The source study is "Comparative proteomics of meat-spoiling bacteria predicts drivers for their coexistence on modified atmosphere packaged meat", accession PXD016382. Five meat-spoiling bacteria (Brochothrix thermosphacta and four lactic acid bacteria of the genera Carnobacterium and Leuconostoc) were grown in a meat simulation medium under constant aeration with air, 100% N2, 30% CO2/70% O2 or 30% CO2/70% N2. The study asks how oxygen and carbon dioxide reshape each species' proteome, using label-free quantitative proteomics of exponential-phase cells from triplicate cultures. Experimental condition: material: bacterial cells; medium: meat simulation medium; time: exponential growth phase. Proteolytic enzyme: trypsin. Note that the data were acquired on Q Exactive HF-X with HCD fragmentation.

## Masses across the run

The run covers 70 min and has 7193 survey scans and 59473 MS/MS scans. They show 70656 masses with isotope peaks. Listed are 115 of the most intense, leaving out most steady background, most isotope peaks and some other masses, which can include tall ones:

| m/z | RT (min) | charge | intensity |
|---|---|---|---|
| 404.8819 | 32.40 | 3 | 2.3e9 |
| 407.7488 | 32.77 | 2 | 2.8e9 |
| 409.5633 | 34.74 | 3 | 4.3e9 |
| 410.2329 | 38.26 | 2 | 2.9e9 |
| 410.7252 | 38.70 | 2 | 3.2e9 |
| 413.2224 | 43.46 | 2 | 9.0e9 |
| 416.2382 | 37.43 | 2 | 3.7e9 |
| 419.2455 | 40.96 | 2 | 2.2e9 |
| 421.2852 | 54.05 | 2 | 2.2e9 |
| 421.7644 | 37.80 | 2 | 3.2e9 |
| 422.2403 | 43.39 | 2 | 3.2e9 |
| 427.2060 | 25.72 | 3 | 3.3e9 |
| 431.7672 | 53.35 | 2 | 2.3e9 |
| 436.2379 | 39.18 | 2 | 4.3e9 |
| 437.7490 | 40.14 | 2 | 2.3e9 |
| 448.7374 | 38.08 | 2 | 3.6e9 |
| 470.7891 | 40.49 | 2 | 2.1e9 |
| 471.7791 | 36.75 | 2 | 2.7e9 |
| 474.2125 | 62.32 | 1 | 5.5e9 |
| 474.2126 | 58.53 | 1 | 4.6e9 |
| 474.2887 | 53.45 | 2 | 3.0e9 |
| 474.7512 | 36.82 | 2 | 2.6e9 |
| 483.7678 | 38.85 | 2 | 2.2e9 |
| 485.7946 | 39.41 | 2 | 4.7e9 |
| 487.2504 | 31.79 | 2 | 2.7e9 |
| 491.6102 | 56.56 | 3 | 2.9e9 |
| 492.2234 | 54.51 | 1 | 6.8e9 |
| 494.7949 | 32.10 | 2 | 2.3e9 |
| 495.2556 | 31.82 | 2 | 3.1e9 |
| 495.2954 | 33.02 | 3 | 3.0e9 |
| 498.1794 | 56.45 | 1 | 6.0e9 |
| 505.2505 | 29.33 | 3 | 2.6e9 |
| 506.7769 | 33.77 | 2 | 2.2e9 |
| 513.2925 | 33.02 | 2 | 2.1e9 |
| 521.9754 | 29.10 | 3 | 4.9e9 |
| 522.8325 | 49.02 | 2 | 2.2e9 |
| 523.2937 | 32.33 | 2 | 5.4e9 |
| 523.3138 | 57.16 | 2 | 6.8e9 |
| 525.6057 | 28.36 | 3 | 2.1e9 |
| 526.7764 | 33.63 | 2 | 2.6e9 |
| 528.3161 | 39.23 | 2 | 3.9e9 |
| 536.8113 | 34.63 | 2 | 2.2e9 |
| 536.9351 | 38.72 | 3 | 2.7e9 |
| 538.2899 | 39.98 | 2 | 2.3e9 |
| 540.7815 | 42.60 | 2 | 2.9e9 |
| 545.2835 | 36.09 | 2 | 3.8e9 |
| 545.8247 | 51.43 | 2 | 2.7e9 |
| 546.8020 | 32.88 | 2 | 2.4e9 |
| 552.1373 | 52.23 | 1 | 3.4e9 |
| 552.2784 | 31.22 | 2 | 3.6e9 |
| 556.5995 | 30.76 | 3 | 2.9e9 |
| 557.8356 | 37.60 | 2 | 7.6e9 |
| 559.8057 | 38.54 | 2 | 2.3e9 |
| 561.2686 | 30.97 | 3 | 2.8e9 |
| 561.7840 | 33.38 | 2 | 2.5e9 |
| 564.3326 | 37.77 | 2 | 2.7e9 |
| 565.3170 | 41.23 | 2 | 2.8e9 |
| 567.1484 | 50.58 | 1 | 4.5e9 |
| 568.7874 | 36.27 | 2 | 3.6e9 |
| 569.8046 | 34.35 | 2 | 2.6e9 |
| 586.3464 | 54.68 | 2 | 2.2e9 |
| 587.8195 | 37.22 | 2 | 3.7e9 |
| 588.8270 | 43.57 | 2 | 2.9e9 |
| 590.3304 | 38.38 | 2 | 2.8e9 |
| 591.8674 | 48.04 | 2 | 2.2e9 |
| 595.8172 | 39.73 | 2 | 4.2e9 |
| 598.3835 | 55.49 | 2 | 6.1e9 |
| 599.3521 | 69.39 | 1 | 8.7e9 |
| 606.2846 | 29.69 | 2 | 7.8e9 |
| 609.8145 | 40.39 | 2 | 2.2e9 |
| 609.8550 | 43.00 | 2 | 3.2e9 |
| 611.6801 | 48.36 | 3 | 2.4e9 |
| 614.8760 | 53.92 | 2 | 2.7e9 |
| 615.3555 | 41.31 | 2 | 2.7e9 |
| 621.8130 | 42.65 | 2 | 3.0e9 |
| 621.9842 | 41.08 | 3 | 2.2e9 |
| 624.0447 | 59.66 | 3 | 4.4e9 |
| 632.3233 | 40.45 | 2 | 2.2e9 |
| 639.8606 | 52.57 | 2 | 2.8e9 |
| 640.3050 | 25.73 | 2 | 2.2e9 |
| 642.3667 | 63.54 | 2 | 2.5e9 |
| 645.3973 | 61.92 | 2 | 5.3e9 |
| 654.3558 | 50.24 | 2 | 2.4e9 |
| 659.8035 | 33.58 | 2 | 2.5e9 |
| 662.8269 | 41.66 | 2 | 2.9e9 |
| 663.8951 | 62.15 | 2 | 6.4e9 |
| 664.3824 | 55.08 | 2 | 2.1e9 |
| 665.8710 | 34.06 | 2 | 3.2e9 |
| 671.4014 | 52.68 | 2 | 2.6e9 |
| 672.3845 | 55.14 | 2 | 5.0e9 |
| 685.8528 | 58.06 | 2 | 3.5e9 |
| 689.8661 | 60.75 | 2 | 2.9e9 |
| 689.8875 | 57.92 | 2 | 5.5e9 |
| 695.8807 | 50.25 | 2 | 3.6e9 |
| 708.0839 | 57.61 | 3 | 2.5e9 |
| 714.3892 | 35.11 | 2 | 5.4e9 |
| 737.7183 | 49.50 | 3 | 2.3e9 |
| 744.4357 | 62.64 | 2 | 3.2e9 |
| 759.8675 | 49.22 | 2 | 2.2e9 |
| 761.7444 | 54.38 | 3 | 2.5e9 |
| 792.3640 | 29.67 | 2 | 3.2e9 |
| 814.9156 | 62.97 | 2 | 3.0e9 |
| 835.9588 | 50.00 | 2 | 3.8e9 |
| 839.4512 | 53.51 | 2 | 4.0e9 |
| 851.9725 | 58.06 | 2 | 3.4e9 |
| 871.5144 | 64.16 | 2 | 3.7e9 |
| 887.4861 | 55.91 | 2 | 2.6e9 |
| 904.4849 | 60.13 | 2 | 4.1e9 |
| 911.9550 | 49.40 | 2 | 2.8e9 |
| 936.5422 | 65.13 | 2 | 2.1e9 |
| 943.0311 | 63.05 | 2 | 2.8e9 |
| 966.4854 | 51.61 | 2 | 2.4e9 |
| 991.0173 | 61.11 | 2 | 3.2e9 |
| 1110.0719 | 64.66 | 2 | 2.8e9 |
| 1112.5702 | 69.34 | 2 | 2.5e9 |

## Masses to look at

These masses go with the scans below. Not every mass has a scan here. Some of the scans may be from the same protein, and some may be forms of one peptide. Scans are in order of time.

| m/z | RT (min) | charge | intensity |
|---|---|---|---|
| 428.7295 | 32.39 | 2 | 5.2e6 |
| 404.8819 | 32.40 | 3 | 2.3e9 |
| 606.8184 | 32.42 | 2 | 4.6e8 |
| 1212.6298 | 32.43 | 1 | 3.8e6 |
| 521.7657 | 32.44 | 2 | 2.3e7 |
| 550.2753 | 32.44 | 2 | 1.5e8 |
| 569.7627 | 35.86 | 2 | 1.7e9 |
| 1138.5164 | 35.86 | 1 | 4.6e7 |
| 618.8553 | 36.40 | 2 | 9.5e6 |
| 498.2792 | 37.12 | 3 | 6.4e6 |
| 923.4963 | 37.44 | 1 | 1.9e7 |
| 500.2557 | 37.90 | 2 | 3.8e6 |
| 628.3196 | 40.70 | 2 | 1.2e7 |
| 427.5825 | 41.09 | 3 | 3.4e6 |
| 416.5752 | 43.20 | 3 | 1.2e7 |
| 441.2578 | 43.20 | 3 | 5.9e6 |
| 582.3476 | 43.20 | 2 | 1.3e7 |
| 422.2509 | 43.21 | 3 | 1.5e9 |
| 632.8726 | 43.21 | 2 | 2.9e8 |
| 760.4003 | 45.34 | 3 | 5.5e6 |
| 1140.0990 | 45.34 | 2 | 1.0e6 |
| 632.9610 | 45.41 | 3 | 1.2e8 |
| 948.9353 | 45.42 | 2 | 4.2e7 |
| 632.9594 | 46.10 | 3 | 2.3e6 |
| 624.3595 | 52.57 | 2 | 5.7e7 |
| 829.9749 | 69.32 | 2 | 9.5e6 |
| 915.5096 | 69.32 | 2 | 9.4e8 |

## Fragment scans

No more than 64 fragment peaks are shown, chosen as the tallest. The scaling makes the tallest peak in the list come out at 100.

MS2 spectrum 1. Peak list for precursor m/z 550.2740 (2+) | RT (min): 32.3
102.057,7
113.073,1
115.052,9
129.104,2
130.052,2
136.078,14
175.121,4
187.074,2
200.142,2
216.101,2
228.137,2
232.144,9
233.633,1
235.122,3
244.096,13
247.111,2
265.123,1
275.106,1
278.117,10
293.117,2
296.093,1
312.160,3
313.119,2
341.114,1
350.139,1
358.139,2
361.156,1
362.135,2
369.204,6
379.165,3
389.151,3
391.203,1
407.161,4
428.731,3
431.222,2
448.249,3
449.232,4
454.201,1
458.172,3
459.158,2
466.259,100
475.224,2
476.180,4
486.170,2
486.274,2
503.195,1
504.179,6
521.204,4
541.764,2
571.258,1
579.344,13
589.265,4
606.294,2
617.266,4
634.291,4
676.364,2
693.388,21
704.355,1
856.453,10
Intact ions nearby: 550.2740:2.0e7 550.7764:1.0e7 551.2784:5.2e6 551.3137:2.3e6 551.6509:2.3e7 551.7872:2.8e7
Assigned peaks: {"immonium E": 102.06, "b2": 115.05, "immonium Y": 136.08, "y1": 175.12, "internal GE": 187.07, "internal NI-CO": 200.14, "a3": 216.10, "internal NI": 228.14, "y2": 232.14, "internal PH": 235.12, "b3": 244.10, "internal EY-CO": 265.12, "internal EY-H2O": 275.11, "internal YN": 278.12, "internal EY": 293.12, "internal GEY": 350.14, "y3": 369.20, "a4": 379.17, "b4-H2O": 389.15, "internal YNI": 391.20, "b4": 407.16, "y7++": 428.73, "y4-H2O": 448.25, "y4-NH3": 449.23, "y4": 466.26, "b5-H2O": 503.20, "b5-NH3": 504.18, "b5": 521.20, "precursor-NH3++": 541.76, "y5": 579.34, "a6": 606.29, "b6-NH3": 617.27, "b6": 634.29, "y6-NH3": 676.36, "y6": 693.39, "y7": 856.45}
Possible peptides:
* GGEYNIPHGR - 0.99
Protein: Aldehyde-alcohol dehydrogenase (CKN69_12380, A0A2R8A1J6)

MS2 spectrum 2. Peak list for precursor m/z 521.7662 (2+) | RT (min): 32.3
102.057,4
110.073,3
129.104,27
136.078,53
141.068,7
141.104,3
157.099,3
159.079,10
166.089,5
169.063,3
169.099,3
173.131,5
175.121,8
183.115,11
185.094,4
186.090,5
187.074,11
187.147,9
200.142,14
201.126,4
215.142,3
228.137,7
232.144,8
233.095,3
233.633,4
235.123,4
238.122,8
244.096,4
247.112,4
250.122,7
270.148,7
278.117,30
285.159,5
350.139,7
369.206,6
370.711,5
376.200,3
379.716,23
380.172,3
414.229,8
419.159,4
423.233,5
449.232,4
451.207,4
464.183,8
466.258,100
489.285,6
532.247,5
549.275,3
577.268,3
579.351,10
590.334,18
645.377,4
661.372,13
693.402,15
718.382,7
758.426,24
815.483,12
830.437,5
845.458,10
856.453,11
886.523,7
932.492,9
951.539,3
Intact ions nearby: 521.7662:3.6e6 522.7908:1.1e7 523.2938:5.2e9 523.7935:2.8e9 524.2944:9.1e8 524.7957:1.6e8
Compared with scan 1, the neutral mass is about 57.02 Da lighter. The two peak together, so the shorter may have broken off the longer in the ion source. Shared peaks include scan 1's y1, y2, y3, y4 and y7. Moved by the same mass: scan 1's b3 to 187.07 (b2 here), b4 to 350.14 (b3 here), b5 to 464.18 (b4 here), b6 to 577.27 (b5 here).
Assigned peaks: {"immonium E": 102.06, "immonium H": 110.07, "immonium Y": 136.08, "a2": 159.08, "b2-H2O": 169.06, "y1": 175.12, "b2": 187.07, "y2": 232.14, "y4++": 233.63, "b3": 350.14, "y3": 369.21, "y4-NH3": 449.23, "b4": 464.18, "y4": 466.26, "a5": 549.28, "b5": 577.27, "y7": 856.45}
Possible peptides:
* GEYNIPHGR - 0.99
Protein: Aldehyde-alcohol dehydrogenase (CKN69_12380, A0A2R8A1J6)

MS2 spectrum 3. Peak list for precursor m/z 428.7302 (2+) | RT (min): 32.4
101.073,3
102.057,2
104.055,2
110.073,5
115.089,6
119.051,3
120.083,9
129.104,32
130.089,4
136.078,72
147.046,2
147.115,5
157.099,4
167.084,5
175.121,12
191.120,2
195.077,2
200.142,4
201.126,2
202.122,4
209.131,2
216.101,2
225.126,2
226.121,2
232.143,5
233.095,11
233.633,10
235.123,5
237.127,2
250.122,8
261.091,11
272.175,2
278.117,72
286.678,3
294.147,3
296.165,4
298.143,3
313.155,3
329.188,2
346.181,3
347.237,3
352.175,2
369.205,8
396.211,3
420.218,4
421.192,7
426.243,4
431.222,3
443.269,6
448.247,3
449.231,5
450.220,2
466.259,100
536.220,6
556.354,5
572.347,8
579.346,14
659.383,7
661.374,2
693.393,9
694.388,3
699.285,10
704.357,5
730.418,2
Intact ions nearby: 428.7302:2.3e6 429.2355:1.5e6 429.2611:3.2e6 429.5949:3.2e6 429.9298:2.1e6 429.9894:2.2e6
Relative to scan 2, the neutral mass is about 186.07 Da lighter. The peaks in common include that scan's y1, y2, y3, y4 and y4++. Shifted by that mass: that scan's b4 to 278.12 (b2 here).
Assigned peaks: {"immonium H": 110.07, "immonium Y": 136.08, "y1": 175.12, "y2": 232.14, "y4++": 233.63, "internal PH": 235.12, "a2": 250.12, "b2-NH3": 261.09, "b2": 278.12, "y3-NH3": 352.18, "y3": 369.21, "precursor-NH3++": 420.22, "y4-H2O": 448.25, "y4-NH3": 449.23, "y4": 466.26, "y5": 579.35, "y6": 693.39}
Possible peptides:
* YNIPHGR - 0.99
Protein: Aldehyde-alcohol dehydrogenase (CKN69_12380, A0A2R8A1J6)

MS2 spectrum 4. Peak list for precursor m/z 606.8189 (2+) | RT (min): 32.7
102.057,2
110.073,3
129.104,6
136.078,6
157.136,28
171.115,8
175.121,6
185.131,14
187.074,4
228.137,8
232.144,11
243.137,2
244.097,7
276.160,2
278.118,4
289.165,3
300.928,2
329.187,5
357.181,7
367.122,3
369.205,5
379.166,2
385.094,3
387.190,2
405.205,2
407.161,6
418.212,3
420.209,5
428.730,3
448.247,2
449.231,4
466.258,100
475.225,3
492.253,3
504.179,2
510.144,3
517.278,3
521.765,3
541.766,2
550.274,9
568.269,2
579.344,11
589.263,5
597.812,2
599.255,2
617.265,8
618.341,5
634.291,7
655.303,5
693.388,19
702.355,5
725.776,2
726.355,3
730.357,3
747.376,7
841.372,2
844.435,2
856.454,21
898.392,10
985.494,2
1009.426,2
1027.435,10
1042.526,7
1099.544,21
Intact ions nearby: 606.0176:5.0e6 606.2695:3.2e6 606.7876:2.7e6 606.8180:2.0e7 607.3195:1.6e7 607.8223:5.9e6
Against scan 1, the neutral mass is about 113.09 Da heavier. The two peak together, so the shorter may have broken off the longer in the ion source. Recurring here: scan 1's y1, y2, y3, y4, y5, y6, y7 and y7++. Shifted by that mass: scan 1's b2 to 228.14 (b3 here), b3 to 357.18 (b4 here), b5 to 634.29 (b6 here), b6 to 747.38 (b7 here).
Assigned peaks: {"immonium E": 102.06, "immonium H": 110.07, "immonium Y": 136.08, "b2": 171.12, "y1": 175.12, "internal GE": 187.07, "b3": 228.14, "y2": 232.14, "internal GGE": 244.10, "internal YN": 278.12, "a4": 329.19, "b4": 357.18, "y3": 369.21, "internal EYN": 407.16, "y7++": 428.73, "y4-H2O": 448.25, "y4-NH3": 449.23, "y4": 466.26, "y9++": 521.77, "y10-NH3++": 541.77, "y10++": 550.27, "y5": 579.34, "precursor-H2O++": 597.81, "b6-NH3": 617.27, "b6": 634.29, "y6": 693.39, "b7-NH3": 730.36, "b7": 747.38, "b8": 844.44, "y7": 856.45, "y8": 985.49, "y9": 1042.53, "y10": 1099.54}
Possible peptides:
* IGGEYNIPHGR - 0.99
Protein: Aldehyde-alcohol dehydrogenase (CKN69_12380, A0A2R8A1J6)
Looks chimeric with: ALEGDASYEEK (2+), giving b2 185.13, y2 276.16, y3 405.21, y4 568.27, y5 655.30, y7 841.37, y8 898.39, y9 1027.44

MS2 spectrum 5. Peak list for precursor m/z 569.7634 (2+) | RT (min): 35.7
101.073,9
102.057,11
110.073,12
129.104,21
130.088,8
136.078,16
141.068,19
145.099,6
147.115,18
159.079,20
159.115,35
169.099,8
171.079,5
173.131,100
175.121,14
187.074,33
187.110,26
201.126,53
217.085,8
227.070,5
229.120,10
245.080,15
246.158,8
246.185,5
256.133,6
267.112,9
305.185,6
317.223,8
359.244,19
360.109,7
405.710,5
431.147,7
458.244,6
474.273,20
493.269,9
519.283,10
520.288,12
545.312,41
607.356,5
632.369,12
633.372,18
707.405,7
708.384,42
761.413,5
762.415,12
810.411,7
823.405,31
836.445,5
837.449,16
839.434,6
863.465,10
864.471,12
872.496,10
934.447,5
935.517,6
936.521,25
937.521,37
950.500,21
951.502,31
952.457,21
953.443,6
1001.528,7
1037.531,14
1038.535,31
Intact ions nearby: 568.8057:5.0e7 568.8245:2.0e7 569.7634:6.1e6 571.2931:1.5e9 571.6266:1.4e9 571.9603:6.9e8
Assigned peaks: {"immonium E": 102.06, "immonium Y": 136.08, "a2": 159.08, "y1": 175.12, "b2": 187.07, "y2": 246.16, "y3": 359.24, "internal DED": 360.11, "b4": 431.15, "y4": 474.27, "y5": 545.31, "y6": 708.38, "y7": 823.41, "y8-H2O": 934.45, "y8": 952.46}
Possible peptides:
* ADEDYADIAR - 0.99
Protein: Aldehyde-alcohol dehydrogenase (CKN69_12380, A0A2R8A1J6)
Looks chimeric with: VSSTELSDAVK (2+), giving y1 147.12, b2 187.11, y2 246.19, y3 317.22, y5 519.28, y6 632.37, y7 761.41

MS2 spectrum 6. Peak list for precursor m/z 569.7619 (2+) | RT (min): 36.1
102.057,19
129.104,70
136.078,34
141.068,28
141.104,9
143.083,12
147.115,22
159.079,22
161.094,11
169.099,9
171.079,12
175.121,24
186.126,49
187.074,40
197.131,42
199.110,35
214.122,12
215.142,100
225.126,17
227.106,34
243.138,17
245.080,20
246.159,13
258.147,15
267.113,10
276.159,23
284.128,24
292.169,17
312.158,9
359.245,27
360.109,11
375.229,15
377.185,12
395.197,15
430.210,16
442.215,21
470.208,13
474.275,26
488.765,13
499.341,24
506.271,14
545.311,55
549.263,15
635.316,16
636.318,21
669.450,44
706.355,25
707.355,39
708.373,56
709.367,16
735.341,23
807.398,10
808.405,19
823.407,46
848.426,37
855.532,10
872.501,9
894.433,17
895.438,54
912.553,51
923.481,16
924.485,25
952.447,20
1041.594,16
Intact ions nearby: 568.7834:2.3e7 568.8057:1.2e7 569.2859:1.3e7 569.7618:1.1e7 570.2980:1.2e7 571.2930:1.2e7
The same precursor as scan 5 and at about the same time. The peaks in common include scan 5's y1, y2, y3, y4, y5, y6, y7 and y8.
Assigned peaks: {"immonium E": 102.06, "immonium Y": 136.08, "a2": 159.08, "y1": 175.12, "b2": 187.07, "y2": 246.16, "y3": 359.25, "internal DED": 360.11, "y4": 474.28, "y5": 545.31, "y6": 708.37, "y7": 823.41, "y8": 952.45}
Possible peptides:
* ADEDYADIAR - 0.99
Protein: Aldehyde-alcohol dehydrogenase (CKN69_12380, A0A2R8A1J6)
Looks chimeric with: ELSTAEMVEK (2+), giving y1 147.12, b2 243.14, y2 276.16, y3 375.23, y4 506.27, y5 635.32, y6 706.36, y7 807.40, y8 894.43

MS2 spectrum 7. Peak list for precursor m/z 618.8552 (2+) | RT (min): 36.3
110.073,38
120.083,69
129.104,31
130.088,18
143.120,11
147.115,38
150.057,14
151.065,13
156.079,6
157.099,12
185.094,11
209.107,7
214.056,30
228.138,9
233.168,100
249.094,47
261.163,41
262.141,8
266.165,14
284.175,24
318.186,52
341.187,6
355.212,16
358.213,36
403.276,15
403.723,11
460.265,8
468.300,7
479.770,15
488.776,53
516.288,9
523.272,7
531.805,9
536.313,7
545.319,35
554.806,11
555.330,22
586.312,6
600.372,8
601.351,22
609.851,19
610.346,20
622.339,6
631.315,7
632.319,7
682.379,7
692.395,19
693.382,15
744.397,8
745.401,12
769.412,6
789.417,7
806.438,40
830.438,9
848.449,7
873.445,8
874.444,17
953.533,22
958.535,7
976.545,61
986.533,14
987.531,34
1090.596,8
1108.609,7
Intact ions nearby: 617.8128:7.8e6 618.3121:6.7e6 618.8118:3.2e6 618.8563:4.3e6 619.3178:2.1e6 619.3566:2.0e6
Assigned peaks: {"immonium H": 110.07, "immonium F": 120.08, "y1-H2O": 129.10, "y1-NH3": 130.09, "y1": 147.12, "internal AH": 209.11, "internal IN": 228.14, "a2": 233.17, "b2": 261.16, "y2-H2O": 266.17, "y2": 284.18, "b3": 318.19, "y3": 355.21, "y7++": 403.72, "y8++": 460.27, "y4": 468.30, "y9-H2O++": 479.77, "y9++": 488.78, "y10-H2O++": 536.31, "b5": 545.32, "y5": 555.33, "precursor-H2O++": 609.85, "precursor-NH3++": 610.35, "b6": 682.38, "y6": 692.40, "b7": 769.41, "y7-NH3": 789.42, "y7": 806.44, "b9": 953.53, "y9-H2O": 958.54, "y9": 976.55, "b10": 1090.60}
Possible peptides:
* FLGINHSIAHK - 0.70
* FLGINHSLAHK - 0.30
Protein: Aldehyde-alcohol dehydrogenase (CKN69_12380, A0A2R8A1J6)

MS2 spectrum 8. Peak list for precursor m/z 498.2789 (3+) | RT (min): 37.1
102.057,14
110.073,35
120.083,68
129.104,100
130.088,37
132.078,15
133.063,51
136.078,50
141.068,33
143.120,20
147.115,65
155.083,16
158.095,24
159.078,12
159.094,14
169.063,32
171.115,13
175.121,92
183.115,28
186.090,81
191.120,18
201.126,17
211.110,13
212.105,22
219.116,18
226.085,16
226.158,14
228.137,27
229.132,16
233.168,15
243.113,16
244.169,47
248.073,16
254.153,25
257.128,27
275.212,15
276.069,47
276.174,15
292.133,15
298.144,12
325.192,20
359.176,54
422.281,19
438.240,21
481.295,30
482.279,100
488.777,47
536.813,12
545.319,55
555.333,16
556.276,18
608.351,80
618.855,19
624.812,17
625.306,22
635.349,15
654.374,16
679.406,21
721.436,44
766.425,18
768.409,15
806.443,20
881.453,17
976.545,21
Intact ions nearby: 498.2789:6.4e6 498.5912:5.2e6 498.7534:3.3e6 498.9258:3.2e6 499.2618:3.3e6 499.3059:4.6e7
Assigned peaks: {"immonium H": 110.07, "immonium F": 120.08, "y1-H2O": 129.10, "y1-NH3": 130.09, "y1": 147.12, "a2": 158.10, "b2-NH3": 169.06, "b2": 186.09, "a3": 229.13, "b3": 257.13, "y9++": 488.78, "y10++": 545.32, "y5": 555.33, "y11++": 618.86, "y12++": 654.37, "y7": 806.44, "y9": 976.55}
Possible peptides:
* ANAFLGINHSIAHK - 0.70
* ANAFLGINHSLAHK - 0.30
Protein: Aldehyde-alcohol dehydrogenase (CKN69_12380, A0A2R8A1J6)

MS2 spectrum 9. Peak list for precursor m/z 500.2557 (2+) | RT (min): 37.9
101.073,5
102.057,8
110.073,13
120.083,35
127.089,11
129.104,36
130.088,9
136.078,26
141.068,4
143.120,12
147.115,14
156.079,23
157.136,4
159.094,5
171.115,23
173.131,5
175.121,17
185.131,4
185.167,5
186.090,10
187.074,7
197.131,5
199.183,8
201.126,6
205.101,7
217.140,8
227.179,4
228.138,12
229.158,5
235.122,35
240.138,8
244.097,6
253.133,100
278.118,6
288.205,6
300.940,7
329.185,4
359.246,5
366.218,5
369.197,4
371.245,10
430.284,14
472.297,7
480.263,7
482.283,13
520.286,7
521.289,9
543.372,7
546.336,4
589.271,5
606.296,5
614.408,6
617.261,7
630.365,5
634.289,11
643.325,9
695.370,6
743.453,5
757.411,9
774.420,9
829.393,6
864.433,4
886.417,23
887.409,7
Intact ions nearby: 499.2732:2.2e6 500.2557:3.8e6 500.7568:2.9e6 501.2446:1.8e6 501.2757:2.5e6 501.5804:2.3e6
Relative to scan 4, this peptide measures about 213.13 Da lighter. Recurring here: scan 4's b2, b3 and b6. Shifted by that mass: scan 4's y3 to 156.08 (y1 here), y4 to 253.13 (y2 here), y5 to 366.22 (y3 here), y6 to 480.26 (y4 here), y7 to 643.33 (y5 here).
Assigned peaks: {"immonium E": 102.06, "immonium H": 110.07, "immonium Y": 136.08, "a2": 143.12, "y1": 156.08, "b2": 171.12, "b3": 228.14, "y2-H2O": 235.12, "internal GGE": 244.10, "y2": 253.13, "y3": 366.22, "y4": 480.26, "a6": 606.30, "b6-NH3": 617.26, "b6": 634.29, "y5": 643.33, "y7": 829.39, "y8": 886.42}
Possible peptides:
* IGGEYNIPH - 0.99
Protein: Aldehyde-alcohol dehydrogenase (CKN69_12380, A0A2R8A1J6)

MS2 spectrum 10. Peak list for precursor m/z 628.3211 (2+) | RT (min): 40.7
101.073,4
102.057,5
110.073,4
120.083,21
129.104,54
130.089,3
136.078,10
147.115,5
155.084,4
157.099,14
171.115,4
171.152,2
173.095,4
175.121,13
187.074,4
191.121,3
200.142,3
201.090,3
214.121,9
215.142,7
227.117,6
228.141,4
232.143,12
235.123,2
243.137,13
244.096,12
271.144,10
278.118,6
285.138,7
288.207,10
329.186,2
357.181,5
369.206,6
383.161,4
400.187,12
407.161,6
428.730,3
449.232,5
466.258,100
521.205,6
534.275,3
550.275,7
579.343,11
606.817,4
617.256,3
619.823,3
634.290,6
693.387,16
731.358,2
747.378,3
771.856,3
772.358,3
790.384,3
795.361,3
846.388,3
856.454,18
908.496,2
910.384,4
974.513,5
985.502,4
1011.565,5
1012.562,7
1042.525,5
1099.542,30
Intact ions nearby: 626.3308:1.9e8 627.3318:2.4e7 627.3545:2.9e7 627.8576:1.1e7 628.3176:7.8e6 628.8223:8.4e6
Compared with scan 4, the neutral mass is about 43.00 Da heavier. Shared peaks include that scan's y5, y6, y7, y7++, y8, y9, y10 and y10++. Moved by the same mass: scan 4's b2 to 214.12, b3 to 271.14, b4 to 400.19, b7 to 790.38.
Assigned peaks: {"immonium E": 102.06, "immonium H": 110.07, "a1": 129.10, "immonium Y": 136.08, "b1": 157.10, "y1": 175.12, "internal GE": 187.07, "b2": 214.12, "y2": 232.14, "internal PH": 235.12, "internal GGE": 244.10, "b3": 271.14, "internal YN": 278.12, "y3": 369.21, "b4": 400.19, "internal EYN": 407.16, "y7++": 428.73, "y4-NH3": 449.23, "y4": 466.26, "y10++": 550.28, "y5": 579.34, "y6": 693.39, "b7": 790.38, "y7": 856.45, "y8": 985.50, "y9": 1042.53, "y10": 1099.54}
Possible peptides:
* [Carbamyl]-IGGEYNIPHGR - 0.85
* another sequence or form - 0.15
Protein: Aldehyde-alcohol dehydrogenase (CKN69_12380, A0A2R8A1J6)

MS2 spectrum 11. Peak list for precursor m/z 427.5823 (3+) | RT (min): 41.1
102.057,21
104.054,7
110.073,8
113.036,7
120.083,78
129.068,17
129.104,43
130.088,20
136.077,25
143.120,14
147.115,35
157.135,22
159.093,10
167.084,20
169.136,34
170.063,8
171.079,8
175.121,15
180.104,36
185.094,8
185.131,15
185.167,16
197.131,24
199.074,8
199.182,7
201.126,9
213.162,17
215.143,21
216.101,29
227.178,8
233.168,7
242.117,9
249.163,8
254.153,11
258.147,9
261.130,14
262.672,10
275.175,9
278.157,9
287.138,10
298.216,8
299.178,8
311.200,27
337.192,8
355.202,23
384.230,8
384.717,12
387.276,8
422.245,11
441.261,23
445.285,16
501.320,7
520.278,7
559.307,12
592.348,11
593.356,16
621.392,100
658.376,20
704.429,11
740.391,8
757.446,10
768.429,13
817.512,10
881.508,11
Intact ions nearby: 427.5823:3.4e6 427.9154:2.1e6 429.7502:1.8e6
Assigned peaks: {"immonium M": 104.05, "immonium H": 110.07, "y1": 175.12, "b2-NH3": 199.07, "b2": 216.10, "y4++": 262.67, "b3": 287.14, "internal AIL": 298.22, "internal NAI": 299.18, "y5++": 311.20, "y6++": 384.72, "y3": 387.28, "y7++": 441.26, "y5": 621.39, "y6-CH4SO": 704.43, "y6": 768.43, "y7-CH4SO": 817.51, "y7": 881.51}
Possible peptides:
* TNAILM[Oxidation]PHVIR - 0.99
Protein: Aldehyde-alcohol dehydrogenase (CKN69_12380, A0A2R8A1J6)

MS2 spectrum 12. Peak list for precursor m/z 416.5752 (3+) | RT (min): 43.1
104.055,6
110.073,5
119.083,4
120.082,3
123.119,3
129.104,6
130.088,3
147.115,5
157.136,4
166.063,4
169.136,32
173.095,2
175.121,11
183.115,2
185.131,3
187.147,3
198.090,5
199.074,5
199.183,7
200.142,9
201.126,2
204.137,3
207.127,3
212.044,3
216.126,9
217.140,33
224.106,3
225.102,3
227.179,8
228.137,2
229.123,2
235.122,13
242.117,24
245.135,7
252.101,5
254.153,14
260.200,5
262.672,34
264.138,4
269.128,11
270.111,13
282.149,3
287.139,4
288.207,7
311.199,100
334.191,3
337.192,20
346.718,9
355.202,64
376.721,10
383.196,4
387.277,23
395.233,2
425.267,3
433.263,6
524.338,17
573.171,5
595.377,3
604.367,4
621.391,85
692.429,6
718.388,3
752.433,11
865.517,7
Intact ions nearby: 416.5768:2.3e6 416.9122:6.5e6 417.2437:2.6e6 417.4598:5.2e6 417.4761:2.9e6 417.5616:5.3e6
Relative to scan 11, this peptide measures about 33.02 Da lighter. Recurring here: that scan's y1, y3, y4++, y5 and y5++.
Assigned peaks: {"immonium M": 104.06, "immonium H": 110.07, "internal AI-CO": 157.14, "y1": 175.12, "internal AI": 185.13, "b2": 199.07, "internal IL-CO": 199.18, "internal PH-CO": 207.13, "internal LM-CO": 217.14, "internal IL": 227.18, "internal PH": 235.12, "a3": 242.12, "internal LM": 245.14, "b3-H2O": 252.10, "y4++": 262.67, "b3": 270.11, "internal N[Ammonia-loss]AI": 282.15, "y2": 288.21, "y5++": 311.20, "internal PHV": 334.19, "a4": 355.20, "y6++": 376.72, "b4": 383.20, "y3": 387.28, "internal N[Ammonia-loss]AIL": 395.23, "y7++": 433.26, "y4": 524.34, "y5-NH3": 604.37, "y5": 621.39, "y6": 752.43, "y7": 865.52}
Possible peptides:
* TN[Ammonia-loss]AILMPHVIR - 0.70
* another sequence or form - 0.30
Protein: Aldehyde-alcohol dehydrogenase (CKN69_12380, A0A2R8A1J6), if the peptide is right

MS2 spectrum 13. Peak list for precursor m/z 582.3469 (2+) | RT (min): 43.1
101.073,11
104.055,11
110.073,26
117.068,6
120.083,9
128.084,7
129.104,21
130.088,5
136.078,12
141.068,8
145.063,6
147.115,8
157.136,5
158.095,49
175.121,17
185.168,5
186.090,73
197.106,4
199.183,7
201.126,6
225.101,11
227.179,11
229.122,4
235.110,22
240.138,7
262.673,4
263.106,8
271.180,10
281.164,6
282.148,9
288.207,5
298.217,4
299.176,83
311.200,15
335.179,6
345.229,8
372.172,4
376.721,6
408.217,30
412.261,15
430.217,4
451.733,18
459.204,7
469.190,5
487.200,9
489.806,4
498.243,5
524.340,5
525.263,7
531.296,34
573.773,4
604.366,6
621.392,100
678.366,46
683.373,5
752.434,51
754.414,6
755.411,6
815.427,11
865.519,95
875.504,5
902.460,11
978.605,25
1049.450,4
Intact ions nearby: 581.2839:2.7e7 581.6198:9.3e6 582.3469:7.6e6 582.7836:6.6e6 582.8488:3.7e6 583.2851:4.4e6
Against scan 11, the neutral mass is about 117.05 Da lighter. Shared peaks include that scan's y1, y5 and y5++.
Assigned peaks: {"immonium M": 104.06, "immonium H": 110.07, "a2": 158.10, "y1": 175.12, "b2": 186.09, "internal IL-CO": 199.18, "internal IL": 227.18, "a3": 271.18, "b3-H2O": 281.16, "b3-NH3": 282.15, "y2": 288.21, "internal AIL": 298.22, "b3": 299.18, "y5++": 311.20, "y6++": 376.72, "b4": 412.26, "y8++": 489.81, "y4": 524.34, "y5-NH3": 604.37, "y5": 621.39, "y6": 752.43, "y7": 865.52, "y8": 978.61}
Possible peptides:
* NAILMPHVIR - 0.99
Protein: Aldehyde-alcohol dehydrogenase (CKN69_12380, A0A2R8A1J6)

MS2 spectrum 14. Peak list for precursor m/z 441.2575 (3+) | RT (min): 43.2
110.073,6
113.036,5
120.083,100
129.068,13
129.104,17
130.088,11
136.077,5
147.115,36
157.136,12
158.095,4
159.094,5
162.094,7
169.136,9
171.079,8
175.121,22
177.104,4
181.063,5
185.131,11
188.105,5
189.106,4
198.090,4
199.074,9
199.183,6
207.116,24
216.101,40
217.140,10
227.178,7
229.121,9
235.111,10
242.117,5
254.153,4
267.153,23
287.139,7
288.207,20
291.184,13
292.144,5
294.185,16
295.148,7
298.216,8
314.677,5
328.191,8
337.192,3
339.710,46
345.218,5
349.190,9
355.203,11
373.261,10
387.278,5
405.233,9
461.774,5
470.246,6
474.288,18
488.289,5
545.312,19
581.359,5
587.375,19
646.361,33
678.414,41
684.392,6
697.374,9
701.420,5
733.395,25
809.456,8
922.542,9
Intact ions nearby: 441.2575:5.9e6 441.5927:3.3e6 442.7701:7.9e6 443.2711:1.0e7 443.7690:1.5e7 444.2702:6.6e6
Compared with scan 11, this peptide measures about 41.03 Da heavier. Shared peaks include scan 11's b2, b3, y1 and y3. Shifted by that mass, divided by the ion's charge: scan 11's y6 to 809.46, y6++ to 405.23, y7 to 922.54, y7++ to 461.77.
Assigned peaks: {"immonium H": 110.07, "y1-NH3": 158.10, "y1": 175.12, "a2": 188.11, "b2-H2O": 198.09, "b2-NH3": 199.07, "b2": 216.10, "b3": 287.14, "y2": 288.21, "y4++": 291.18, "internal AIL": 298.22, "y5++": 339.71, "y3": 387.28, "y6++": 405.23, "y7++": 461.77, "y4": 581.36, "y5": 678.41, "y6": 809.46, "y7": 922.54}
Possible peptides:
* TNAILMPH[Carbamidomethyl]VIR - 0.90
Protein: Aldehyde-alcohol dehydrogenase (CKN69_12380, A0A2R8A1J6)

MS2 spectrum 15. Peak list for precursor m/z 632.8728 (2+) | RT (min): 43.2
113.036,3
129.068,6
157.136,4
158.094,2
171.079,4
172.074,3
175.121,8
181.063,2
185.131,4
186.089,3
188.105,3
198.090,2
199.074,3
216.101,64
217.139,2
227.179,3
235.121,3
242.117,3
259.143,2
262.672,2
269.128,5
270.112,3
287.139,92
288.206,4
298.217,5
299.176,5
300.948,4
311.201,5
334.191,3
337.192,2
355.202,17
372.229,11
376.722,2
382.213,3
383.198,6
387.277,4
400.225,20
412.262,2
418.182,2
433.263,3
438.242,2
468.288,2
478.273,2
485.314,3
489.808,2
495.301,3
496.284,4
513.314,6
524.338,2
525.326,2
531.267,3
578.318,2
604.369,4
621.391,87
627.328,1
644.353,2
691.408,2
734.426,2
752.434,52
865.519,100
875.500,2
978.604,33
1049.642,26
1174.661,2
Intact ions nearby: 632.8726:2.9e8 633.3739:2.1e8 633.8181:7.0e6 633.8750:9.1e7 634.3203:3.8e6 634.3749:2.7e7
Compared with scan 14, this peptide measures about 57.02 Da lighter. The peaks in common include scan 14's b2, b3, y1, y2 and y3. Moved by the same mass, divided by the ion's charge: that scan's y4 to 524.34, y5 to 621.39, y5++ to 311.20, y6 to 752.43, y6++ to 376.72.
Assigned peaks: {"internal AI-CO": 157.14, "y1-NH3": 158.09, "y1": 175.12, "internal AI": 185.13, "internal NA": 186.09, "a2": 188.11, "b2-H2O": 198.09, "b2-NH3": 199.07, "b2": 216.10, "internal IL": 227.18, "internal PH": 235.12, "a3": 259.14, "b3-H2O": 269.13, "b3-NH3": 270.11, "b3": 287.14, "y2": 288.21, "internal AIL": 298.22, "internal NAI": 299.18, "y5++": 311.20, "internal PHV": 334.19, "a4": 372.23, "y6++": 376.72, "b4-H2O": 382.21, "b4-NH3": 383.20, "y3": 387.28, "b4": 400.23, "internal NAIL": 412.26, "y7++": 433.26, "a5": 485.31, "y8++": 489.81, "b5-H2O": 495.30, "b5-NH3": 496.28, "b5": 513.31, "y4": 524.34, "y9++": 525.33, "y5-NH3": 604.37, "y5": 621.39, "b6-NH3": 627.33, "b6": 644.35, "y6": 752.43, "y7": 865.52, "y8": 978.60, "y9": 1049.64}
Possible peptides:
* TNAILMPHVIR - 0.99
Protein: Aldehyde-alcohol dehydrogenase (CKN69_12380, A0A2R8A1J6)

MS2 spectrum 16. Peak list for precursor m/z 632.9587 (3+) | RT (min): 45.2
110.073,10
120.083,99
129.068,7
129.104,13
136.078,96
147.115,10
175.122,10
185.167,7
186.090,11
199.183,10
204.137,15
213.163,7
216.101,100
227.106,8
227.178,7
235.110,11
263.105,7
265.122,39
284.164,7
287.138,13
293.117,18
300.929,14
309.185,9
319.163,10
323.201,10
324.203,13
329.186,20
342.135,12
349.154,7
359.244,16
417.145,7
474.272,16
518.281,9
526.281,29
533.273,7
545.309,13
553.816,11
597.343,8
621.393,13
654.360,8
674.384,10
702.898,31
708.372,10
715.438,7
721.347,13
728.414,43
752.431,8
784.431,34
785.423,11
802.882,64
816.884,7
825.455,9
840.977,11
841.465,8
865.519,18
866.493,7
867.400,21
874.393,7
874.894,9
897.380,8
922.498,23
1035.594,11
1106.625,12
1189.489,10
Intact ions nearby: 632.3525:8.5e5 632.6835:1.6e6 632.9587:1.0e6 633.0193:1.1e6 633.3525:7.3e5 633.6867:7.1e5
Against scan 5, the neutral mass is about 758.34 Da heavier. The peaks in common include scan 5's y1, y3, y4, y5 and y6. Shifted by that mass: scan 5's b4 to 1189.49 (b9 here).
Assigned peaks: {"immonium F": 120.08, "immonium Y": 136.08, "y1": 175.12, "a2": 265.12, "b2": 293.12, "y3": 359.24, "y4": 474.27, "y5": 545.31, "y6": 708.37, "y12++": 721.35, "y13++": 802.88, "y14++": 867.40, "b9": 1189.49}
Possible peptides:
* YEYFRADEDYADIAR - 0.99
Protein: Aldehyde-alcohol dehydrogenase (CKN69_12380, A0A2R8A1J6)
Looks chimeric with: TNIYGGAIALGHPIGASGAR (3+), giving b2 216.10, b3 329.19, y8 728.41, y10 922.50, y12 1106.63

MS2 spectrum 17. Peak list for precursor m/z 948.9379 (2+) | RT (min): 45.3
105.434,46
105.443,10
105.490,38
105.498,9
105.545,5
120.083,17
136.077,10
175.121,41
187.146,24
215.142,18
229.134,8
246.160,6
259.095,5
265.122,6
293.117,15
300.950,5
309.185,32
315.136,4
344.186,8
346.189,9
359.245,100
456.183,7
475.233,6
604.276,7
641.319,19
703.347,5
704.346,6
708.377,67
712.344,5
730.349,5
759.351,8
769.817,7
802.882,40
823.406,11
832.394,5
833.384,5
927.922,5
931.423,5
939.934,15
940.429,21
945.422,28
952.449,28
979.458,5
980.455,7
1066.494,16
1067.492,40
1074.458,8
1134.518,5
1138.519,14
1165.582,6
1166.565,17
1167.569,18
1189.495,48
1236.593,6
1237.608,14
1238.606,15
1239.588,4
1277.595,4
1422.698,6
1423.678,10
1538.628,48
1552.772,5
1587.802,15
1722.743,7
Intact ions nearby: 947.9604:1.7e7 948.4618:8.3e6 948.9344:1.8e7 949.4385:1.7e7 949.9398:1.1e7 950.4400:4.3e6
Same neutral mass as scan 16, in a different charge state and at about the same time. Shared peaks include scan 16's b2, b9, y1, y3, y6 and y13++.
Assigned peaks: {"immonium F": 120.08, "immonium Y": 136.08, "y1": 175.12, "y2-NH3": 229.13, "y2": 246.16, "a2": 265.12, "b2": 293.12, "y3": 359.25, "b3": 456.18, "y6": 708.38, "y12-H2O++": 712.34, "b5": 759.35, "b12++": 769.82, "y13++": 802.88, "y7": 823.41, "precursor-H2O++": 939.93, "precursor-NH3++": 940.43, "b7": 945.42, "y8": 952.45, "b8": 1074.46, "y10": 1138.52, "b9": 1189.50, "y11-NH3": 1277.60, "y12-H2O": 1423.68, "b12": 1538.63, "b14": 1722.74}
Possible peptides:
* YEYFRADEDYADIAR - 0.99
Protein: Aldehyde-alcohol dehydrogenase (CKN69_12380, A0A2R8A1J6)
Looks chimeric with: TLEEGQAVSFEVEEGNR (2+), giving b2 215.14, b3 344.19, y3 346.19, y4 475.23, y5 604.28, y6 703.35, y7 832.39, y8 979.46, y9 1066.49

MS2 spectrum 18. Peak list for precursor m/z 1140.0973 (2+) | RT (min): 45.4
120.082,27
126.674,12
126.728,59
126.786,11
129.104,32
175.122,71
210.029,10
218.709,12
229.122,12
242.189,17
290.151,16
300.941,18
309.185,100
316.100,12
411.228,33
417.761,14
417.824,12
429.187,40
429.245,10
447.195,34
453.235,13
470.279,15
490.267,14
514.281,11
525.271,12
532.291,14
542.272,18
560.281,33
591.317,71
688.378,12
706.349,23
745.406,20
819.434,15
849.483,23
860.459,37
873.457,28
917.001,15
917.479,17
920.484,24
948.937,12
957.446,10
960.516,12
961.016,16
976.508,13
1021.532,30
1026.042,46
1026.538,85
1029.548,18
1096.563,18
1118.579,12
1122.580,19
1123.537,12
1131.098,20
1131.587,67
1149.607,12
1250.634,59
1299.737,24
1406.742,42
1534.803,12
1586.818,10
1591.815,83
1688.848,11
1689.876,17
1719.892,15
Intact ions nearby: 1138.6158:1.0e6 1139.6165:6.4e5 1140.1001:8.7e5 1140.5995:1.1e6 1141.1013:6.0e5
Assigned peaks: {"y1": 175.12, "b2": 229.12, "internal LK": 242.19, "y2": 290.15, "b4-H2O": 429.19, "b4": 447.20, "y4": 490.27, "a5": 532.29, "b5-H2O": 542.27, "b5": 560.28, "y5": 591.32, "b6": 688.38, "y6": 706.35, "b7": 745.41, "y7": 819.43, "y16++": 860.46, "b8": 873.46, "y17++": 917.00, "y8": 920.48, "y18++": 960.52, "y18++ M+1": 961.02, "y9": 1021.53, "y19++": 1026.04, "y19++ M+1": 1026.54, "b10": 1029.55, "precursor-H2O++": 1131.10, "precursor-NH3++": 1131.59, "y10": 1149.61, "y11": 1250.63, "y13": 1406.74, "y14": 1534.80, "y15": 1591.82, "b16": 1688.85, "y16": 1719.89}
Possible peptides:
* IDMSLKGQGVTQTTLDTTVDR - 0.99
Protein: Aldehyde-alcohol dehydrogenase (CKN69_12380, A0A2R8A1J6)

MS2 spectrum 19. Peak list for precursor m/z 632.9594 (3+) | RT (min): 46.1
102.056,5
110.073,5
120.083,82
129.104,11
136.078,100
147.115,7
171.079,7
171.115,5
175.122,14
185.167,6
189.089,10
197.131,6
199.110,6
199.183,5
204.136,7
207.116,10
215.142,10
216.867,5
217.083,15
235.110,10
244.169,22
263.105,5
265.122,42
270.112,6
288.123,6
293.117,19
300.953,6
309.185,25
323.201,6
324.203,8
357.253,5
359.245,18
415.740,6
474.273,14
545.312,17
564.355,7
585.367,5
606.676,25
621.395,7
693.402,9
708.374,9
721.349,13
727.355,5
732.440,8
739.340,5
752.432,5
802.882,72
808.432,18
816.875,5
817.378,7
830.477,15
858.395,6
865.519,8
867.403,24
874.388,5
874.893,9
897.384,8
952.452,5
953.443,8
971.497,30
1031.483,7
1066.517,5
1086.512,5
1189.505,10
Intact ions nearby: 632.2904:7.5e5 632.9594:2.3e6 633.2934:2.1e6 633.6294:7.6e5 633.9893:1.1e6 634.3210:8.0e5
Same precursor as scan 16. Recurring here: that scan's y1, y3, y4, y5, y6, y12++, y13++ and y14++.
Assigned peaks: {"immonium E": 102.06, "immonium F": 120.08, "immonium Y": 136.08, "y1": 175.12, "internal YA-CO": 207.12, "internal YA": 235.11, "a2": 265.12, "b2": 293.12, "y3": 359.25, "y4": 474.27, "y5": 545.31, "y6": 708.37, "y12++": 721.35, "y13++": 802.88, "y14-H2O++": 858.40, "y14++": 867.40, "y8": 952.45, "b9": 1189.51}
Possible peptides:
* YEYFRADEDYADIAR - 0.99
Protein: Aldehyde-alcohol dehydrogenase (CKN69_12380, A0A2R8A1J6)

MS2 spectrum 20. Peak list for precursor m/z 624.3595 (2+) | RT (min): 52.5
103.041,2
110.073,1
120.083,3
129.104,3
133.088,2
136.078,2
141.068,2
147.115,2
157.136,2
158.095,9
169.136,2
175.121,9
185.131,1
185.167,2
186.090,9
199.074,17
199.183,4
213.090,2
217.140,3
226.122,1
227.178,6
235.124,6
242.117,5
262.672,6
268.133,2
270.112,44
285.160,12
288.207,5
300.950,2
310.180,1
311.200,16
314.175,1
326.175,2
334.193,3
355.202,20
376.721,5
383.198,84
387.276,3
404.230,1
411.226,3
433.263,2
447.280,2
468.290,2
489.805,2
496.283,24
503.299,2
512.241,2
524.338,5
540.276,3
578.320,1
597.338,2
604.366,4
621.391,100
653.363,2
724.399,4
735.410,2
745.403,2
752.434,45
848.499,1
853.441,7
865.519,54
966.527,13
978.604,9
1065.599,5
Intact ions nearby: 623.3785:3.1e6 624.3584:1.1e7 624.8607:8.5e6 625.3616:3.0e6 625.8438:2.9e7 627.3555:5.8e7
Against scan 15, the neutral mass is about 17.03 Da lighter. Shared peaks include scan 15's y5, y5++, y6, y6++, y7, y7++, y8 and y8++. Shifted by that mass: that scan's b2 to 199.07, b3 to 270.11, b4 to 383.20, b5 to 496.28.
Assigned peaks: {"immonium H": 110.07, "internal AI-CO": 157.14, "y1-NH3": 158.10, "y1": 175.12, "internal AI": 185.13, "b2": 199.07, "internal IL-CO": 199.18, "internal IL": 227.18, "internal PH": 235.12, "a3": 242.12, "b3": 270.11, "y2": 288.21, "y5++": 311.20, "internal PHV": 334.19, "a4": 355.20, "y6++": 376.72, "b4": 383.20, "y3": 387.28, "y7++": 433.26, "internal PHVI": 447.28, "a5": 468.29, "y8++": 489.81, "b5": 496.28, "y4": 524.34, "y5-NH3": 604.37, "y5": 621.39, "y6-NH3": 735.41, "y6": 752.43, "y7-NH3": 848.50, "y7": 865.52, "y8": 978.60}
Possible peptides:
* TN[Ammonia-loss]AILMPHVIR - 0.75
* another sequence or form - 0.25
Protein: Aldehyde-alcohol dehydrogenase (CKN69_12380, A0A2R8A1J6), if the peptide is right

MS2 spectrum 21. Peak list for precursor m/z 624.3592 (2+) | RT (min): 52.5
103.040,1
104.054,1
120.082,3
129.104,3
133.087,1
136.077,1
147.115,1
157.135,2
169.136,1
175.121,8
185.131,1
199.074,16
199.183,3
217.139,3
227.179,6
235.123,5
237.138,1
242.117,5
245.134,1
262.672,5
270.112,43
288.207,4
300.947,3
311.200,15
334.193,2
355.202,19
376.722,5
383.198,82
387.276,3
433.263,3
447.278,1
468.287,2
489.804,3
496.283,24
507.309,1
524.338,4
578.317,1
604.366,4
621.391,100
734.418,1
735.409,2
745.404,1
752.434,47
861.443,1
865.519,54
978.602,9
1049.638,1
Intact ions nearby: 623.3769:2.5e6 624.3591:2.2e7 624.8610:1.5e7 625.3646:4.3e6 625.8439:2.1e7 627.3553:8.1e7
Against scan 15, the neutral mass is about 17.03 Da lighter. The peaks in common include scan 15's y5++, y6, y6++, y7, y7++, y8, y8++ and y9. Shifted by that mass: scan 15's b2 to 199.07, b3 to 270.11, b4 to 383.20, b5 to 496.28.
Assigned peaks: {"immonium M": 104.05, "internal AI-CO": 157.14, "y1": 175.12, "internal AI": 185.13, "b2": 199.07, "internal IL-CO": 199.18, "internal LM-CO": 217.14, "internal IL": 227.18, "internal PH": 235.12, "internal HV": 237.14, "a3": 242.12, "internal LM": 245.13, "b3": 270.11, "y2": 288.21, "y5++": 311.20, "internal PHV": 334.19, "a4": 355.20, "y6++": 376.72, "b4": 383.20, "y3": 387.28, "y7++": 433.26, "internal PHVI": 447.28, "a5": 468.29, "y8++": 489.80, "b5": 496.28, "y4-NH3": 507.31, "y4": 524.34, "y5-NH3": 604.37, "y5": 621.39, "y6-NH3": 735.41, "y6": 752.43, "b8": 861.44, "y7": 865.52, "y8": 978.60, "y9": 1049.64}
Possible peptides:
* TN[Ammonia-loss]AILMPHVIR - 0.75
* another sequence or form - 0.25
Protein: Aldehyde-alcohol dehydrogenase (CKN69_12380, A0A2R8A1J6), if the peptide is right

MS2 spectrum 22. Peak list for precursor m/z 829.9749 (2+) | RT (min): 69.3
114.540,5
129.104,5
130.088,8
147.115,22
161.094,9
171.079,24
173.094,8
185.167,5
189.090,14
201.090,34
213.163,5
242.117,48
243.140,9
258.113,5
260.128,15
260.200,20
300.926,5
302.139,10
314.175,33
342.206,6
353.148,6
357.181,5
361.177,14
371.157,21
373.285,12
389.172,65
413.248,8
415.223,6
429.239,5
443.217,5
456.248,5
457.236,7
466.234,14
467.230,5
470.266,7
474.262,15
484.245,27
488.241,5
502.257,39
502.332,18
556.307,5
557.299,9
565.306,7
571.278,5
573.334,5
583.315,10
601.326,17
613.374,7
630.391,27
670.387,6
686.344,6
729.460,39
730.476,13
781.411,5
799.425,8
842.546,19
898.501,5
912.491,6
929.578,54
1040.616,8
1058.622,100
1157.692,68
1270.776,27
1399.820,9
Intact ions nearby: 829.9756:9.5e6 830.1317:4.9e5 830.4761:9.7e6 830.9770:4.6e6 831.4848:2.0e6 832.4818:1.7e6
Assigned peaks: {"y1-H2O": 129.10, "y1-NH3": 130.09, "y1": 147.12, "a2": 161.09, "b2-H2O": 171.08, "internal TA": 173.09, "internal LV-CO": 185.17, "b2": 189.09, "internal AE": 201.09, "internal LV": 213.16, "b3-H2O": 242.12, "internal QE": 258.11, "b3": 260.13, "y2": 260.20, "internal TAE": 302.14, "internal AEL": 314.18, "internal ELV": 342.21, "internal VQE": 357.18, "a4": 361.18, "b4-H2O": 371.16, "y3": 373.29, "b4": 389.17, "internal TAEL": 415.22, "internal LVES": 429.24, "internal LVQE": 470.27, "a5": 474.26, "b5-H2O": 484.25, "b5": 502.26, "y4": 502.33, "a6": 573.33, "b6-H2O": 583.32, "b6": 601.33, "y5": 630.39, "y6": 729.46, "y7": 842.55, "y8": 929.58, "y9-H2O": 1040.62, "y9": 1058.62, "y10": 1157.69, "y11": 1270.78, "y12": 1399.82}
Possible peptides:
* STAELVESLVQEIIK - 0.99
Protein: Aldehyde-alcohol dehydrogenase (CKN69_12380, A0A2R8A1J6)

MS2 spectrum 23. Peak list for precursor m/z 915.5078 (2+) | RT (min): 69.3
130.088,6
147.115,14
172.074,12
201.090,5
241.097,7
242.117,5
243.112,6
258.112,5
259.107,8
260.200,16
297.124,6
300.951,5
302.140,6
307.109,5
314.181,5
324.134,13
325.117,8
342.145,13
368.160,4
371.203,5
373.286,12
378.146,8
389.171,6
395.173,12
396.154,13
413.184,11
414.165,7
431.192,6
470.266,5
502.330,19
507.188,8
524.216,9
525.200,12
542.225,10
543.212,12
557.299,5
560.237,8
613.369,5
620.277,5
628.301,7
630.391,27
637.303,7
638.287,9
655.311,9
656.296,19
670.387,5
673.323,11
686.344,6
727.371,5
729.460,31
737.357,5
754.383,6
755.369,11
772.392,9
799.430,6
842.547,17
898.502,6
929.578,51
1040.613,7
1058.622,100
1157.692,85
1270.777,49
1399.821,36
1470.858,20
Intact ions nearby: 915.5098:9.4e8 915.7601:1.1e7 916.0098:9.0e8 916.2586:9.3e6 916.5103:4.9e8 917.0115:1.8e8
Against scan 22, this peptide measures about 171.07 Da heavier. The peaks in common include scan 22's y5, y6, y7, y8, y9, y10, y11 and y12. Moved by the same mass: scan 22's b3 to 431.19 (b5 here), b4 to 560.24 (b6 here), b5 to 673.32 (b7 here), b6 to 772.39 (b8 here).
Assigned peaks: {"y1-NH3": 130.09, "y1": 147.12, "b2": 172.07, "internal AE": 201.09, "b3-H2O": 241.10, "internal QE": 258.11, "b3": 259.11, "y2": 260.20, "internal TAE": 302.14, "b4-H2O": 342.15, "y3": 373.29, "internal STAE": 389.17, "b5-H2O": 413.18, "b5-NH3": 414.17, "b5": 431.19, "internal LVQE": 470.27, "y4": 502.33, "b6-H2O": 542.23, "b6-NH3": 543.21, "b6": 560.24, "y5-NH3": 613.37, "y5": 630.39, "b7-H2O": 655.31, "b7-NH3": 656.30, "b7": 673.32, "y6": 729.46, "b8-H2O": 754.38, "b8-NH3": 755.37, "b8": 772.39, "y7": 842.55, "y8": 929.58, "y9-H2O": 1040.61, "y9": 1058.62, "y10": 1157.69, "y11": 1270.78, "y12": 1399.82, "y13": 1470.86}
Possible peptides:
* GNSTAELVESLVQEIIK - 0.99
Protein: Aldehyde-alcohol dehydrogenase (CKN69_12380, A0A2R8A1J6)

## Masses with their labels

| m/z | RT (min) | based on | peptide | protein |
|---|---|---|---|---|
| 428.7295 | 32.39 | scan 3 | YNIPHGR | Aldehyde-alcohol dehydrogenase (A0A2R8A1J6) |
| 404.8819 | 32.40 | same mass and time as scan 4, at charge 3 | IGGEYNIPHGR | Aldehyde-alcohol dehydrogenase (A0A2R8A1J6) |
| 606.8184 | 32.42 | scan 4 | IGGEYNIPHGR | Aldehyde-alcohol dehydrogenase (A0A2R8A1J6) |
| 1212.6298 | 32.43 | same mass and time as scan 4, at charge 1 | IGGEYNIPHGR | Aldehyde-alcohol dehydrogenase (A0A2R8A1J6) |
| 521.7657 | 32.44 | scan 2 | GEYNIPHGR | Aldehyde-alcohol dehydrogenase (A0A2R8A1J6) |
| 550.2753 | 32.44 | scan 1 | GGEYNIPHGR | Aldehyde-alcohol dehydrogenase (A0A2R8A1J6) |
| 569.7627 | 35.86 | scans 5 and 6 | ADEDYADIAR | Aldehyde-alcohol dehydrogenase (A0A2R8A1J6) |
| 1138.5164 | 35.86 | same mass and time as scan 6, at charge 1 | ADEDYADIAR | Aldehyde-alcohol dehydrogenase (A0A2R8A1J6) |
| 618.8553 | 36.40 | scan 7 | FLGINHSIAHK (I or L uncertain) | Aldehyde-alcohol dehydrogenase (A0A2R8A1J6) |
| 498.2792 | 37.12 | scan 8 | ANAFLGINHSIAHK (I or L uncertain) | Aldehyde-alcohol dehydrogenase (A0A2R8A1J6) |
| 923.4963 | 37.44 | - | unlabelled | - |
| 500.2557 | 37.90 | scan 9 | IGGEYNIPH | Aldehyde-alcohol dehydrogenase (A0A2R8A1J6) |
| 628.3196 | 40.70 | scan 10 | [Carbamyl]-IGGEYNIPHGR | Aldehyde-alcohol dehydrogenase (A0A2R8A1J6) |
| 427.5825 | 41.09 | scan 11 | TNAILM[Oxidation]PHVIR | Aldehyde-alcohol dehydrogenase (A0A2R8A1J6) |
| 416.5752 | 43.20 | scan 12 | TN[Ammonia-loss]AILMPHVIR (uncertain) | Aldehyde-alcohol dehydrogenase (A0A2R8A1J6), if the peptide is right |
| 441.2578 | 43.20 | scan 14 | TNAILMPH[Carbamidomethyl]VIR | Aldehyde-alcohol dehydrogenase (A0A2R8A1J6) |
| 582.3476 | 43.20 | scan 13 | NAILMPHVIR | Aldehyde-alcohol dehydrogenase (A0A2R8A1J6) |
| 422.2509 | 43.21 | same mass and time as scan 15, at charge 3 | TNAILMPHVIR | Aldehyde-alcohol dehydrogenase (A0A2R8A1J6) |
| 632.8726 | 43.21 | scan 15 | TNAILMPHVIR | Aldehyde-alcohol dehydrogenase (A0A2R8A1J6) |
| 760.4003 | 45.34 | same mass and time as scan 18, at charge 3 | IDMSLKGQGVTQTTLDTTVDR | Aldehyde-alcohol dehydrogenase (A0A2R8A1J6) |
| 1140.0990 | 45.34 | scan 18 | IDMSLKGQGVTQTTLDTTVDR | Aldehyde-alcohol dehydrogenase (A0A2R8A1J6) |
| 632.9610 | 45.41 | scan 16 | YEYFRADEDYADIAR | Aldehyde-alcohol dehydrogenase (A0A2R8A1J6) |
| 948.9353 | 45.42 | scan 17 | YEYFRADEDYADIAR | Aldehyde-alcohol dehydrogenase (A0A2R8A1J6) |
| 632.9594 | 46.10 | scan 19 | YEYFRADEDYADIAR | Aldehyde-alcohol dehydrogenase (A0A2R8A1J6) |
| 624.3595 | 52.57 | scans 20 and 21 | TN[Ammonia-loss]AILMPHVIR (uncertain) | Aldehyde-alcohol dehydrogenase (A0A2R8A1J6), if the peptide is right |
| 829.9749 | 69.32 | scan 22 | STAELVESLVQEIIK | Aldehyde-alcohol dehydrogenase (A0A2R8A1J6) |
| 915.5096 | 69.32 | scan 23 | GNSTAELVESLVQEIIK | Aldehyde-alcohol dehydrogenase (A0A2R8A1J6) |

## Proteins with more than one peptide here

- Scans 1, 2, 3, 4, 5, 6, 7, 8, 9, 10, 11, 13, 14, 15, 16, 17, 18, 19, 22 and 23: 14 peptides of Aldehyde-alcohol dehydrogenase (CKN69_12380, A0A2R8A1J6). These scans cover residues 720-755, 770-784, 790-806 and 813-833 of its 867 residues. Scans 12, 20 and 21 may belong here too.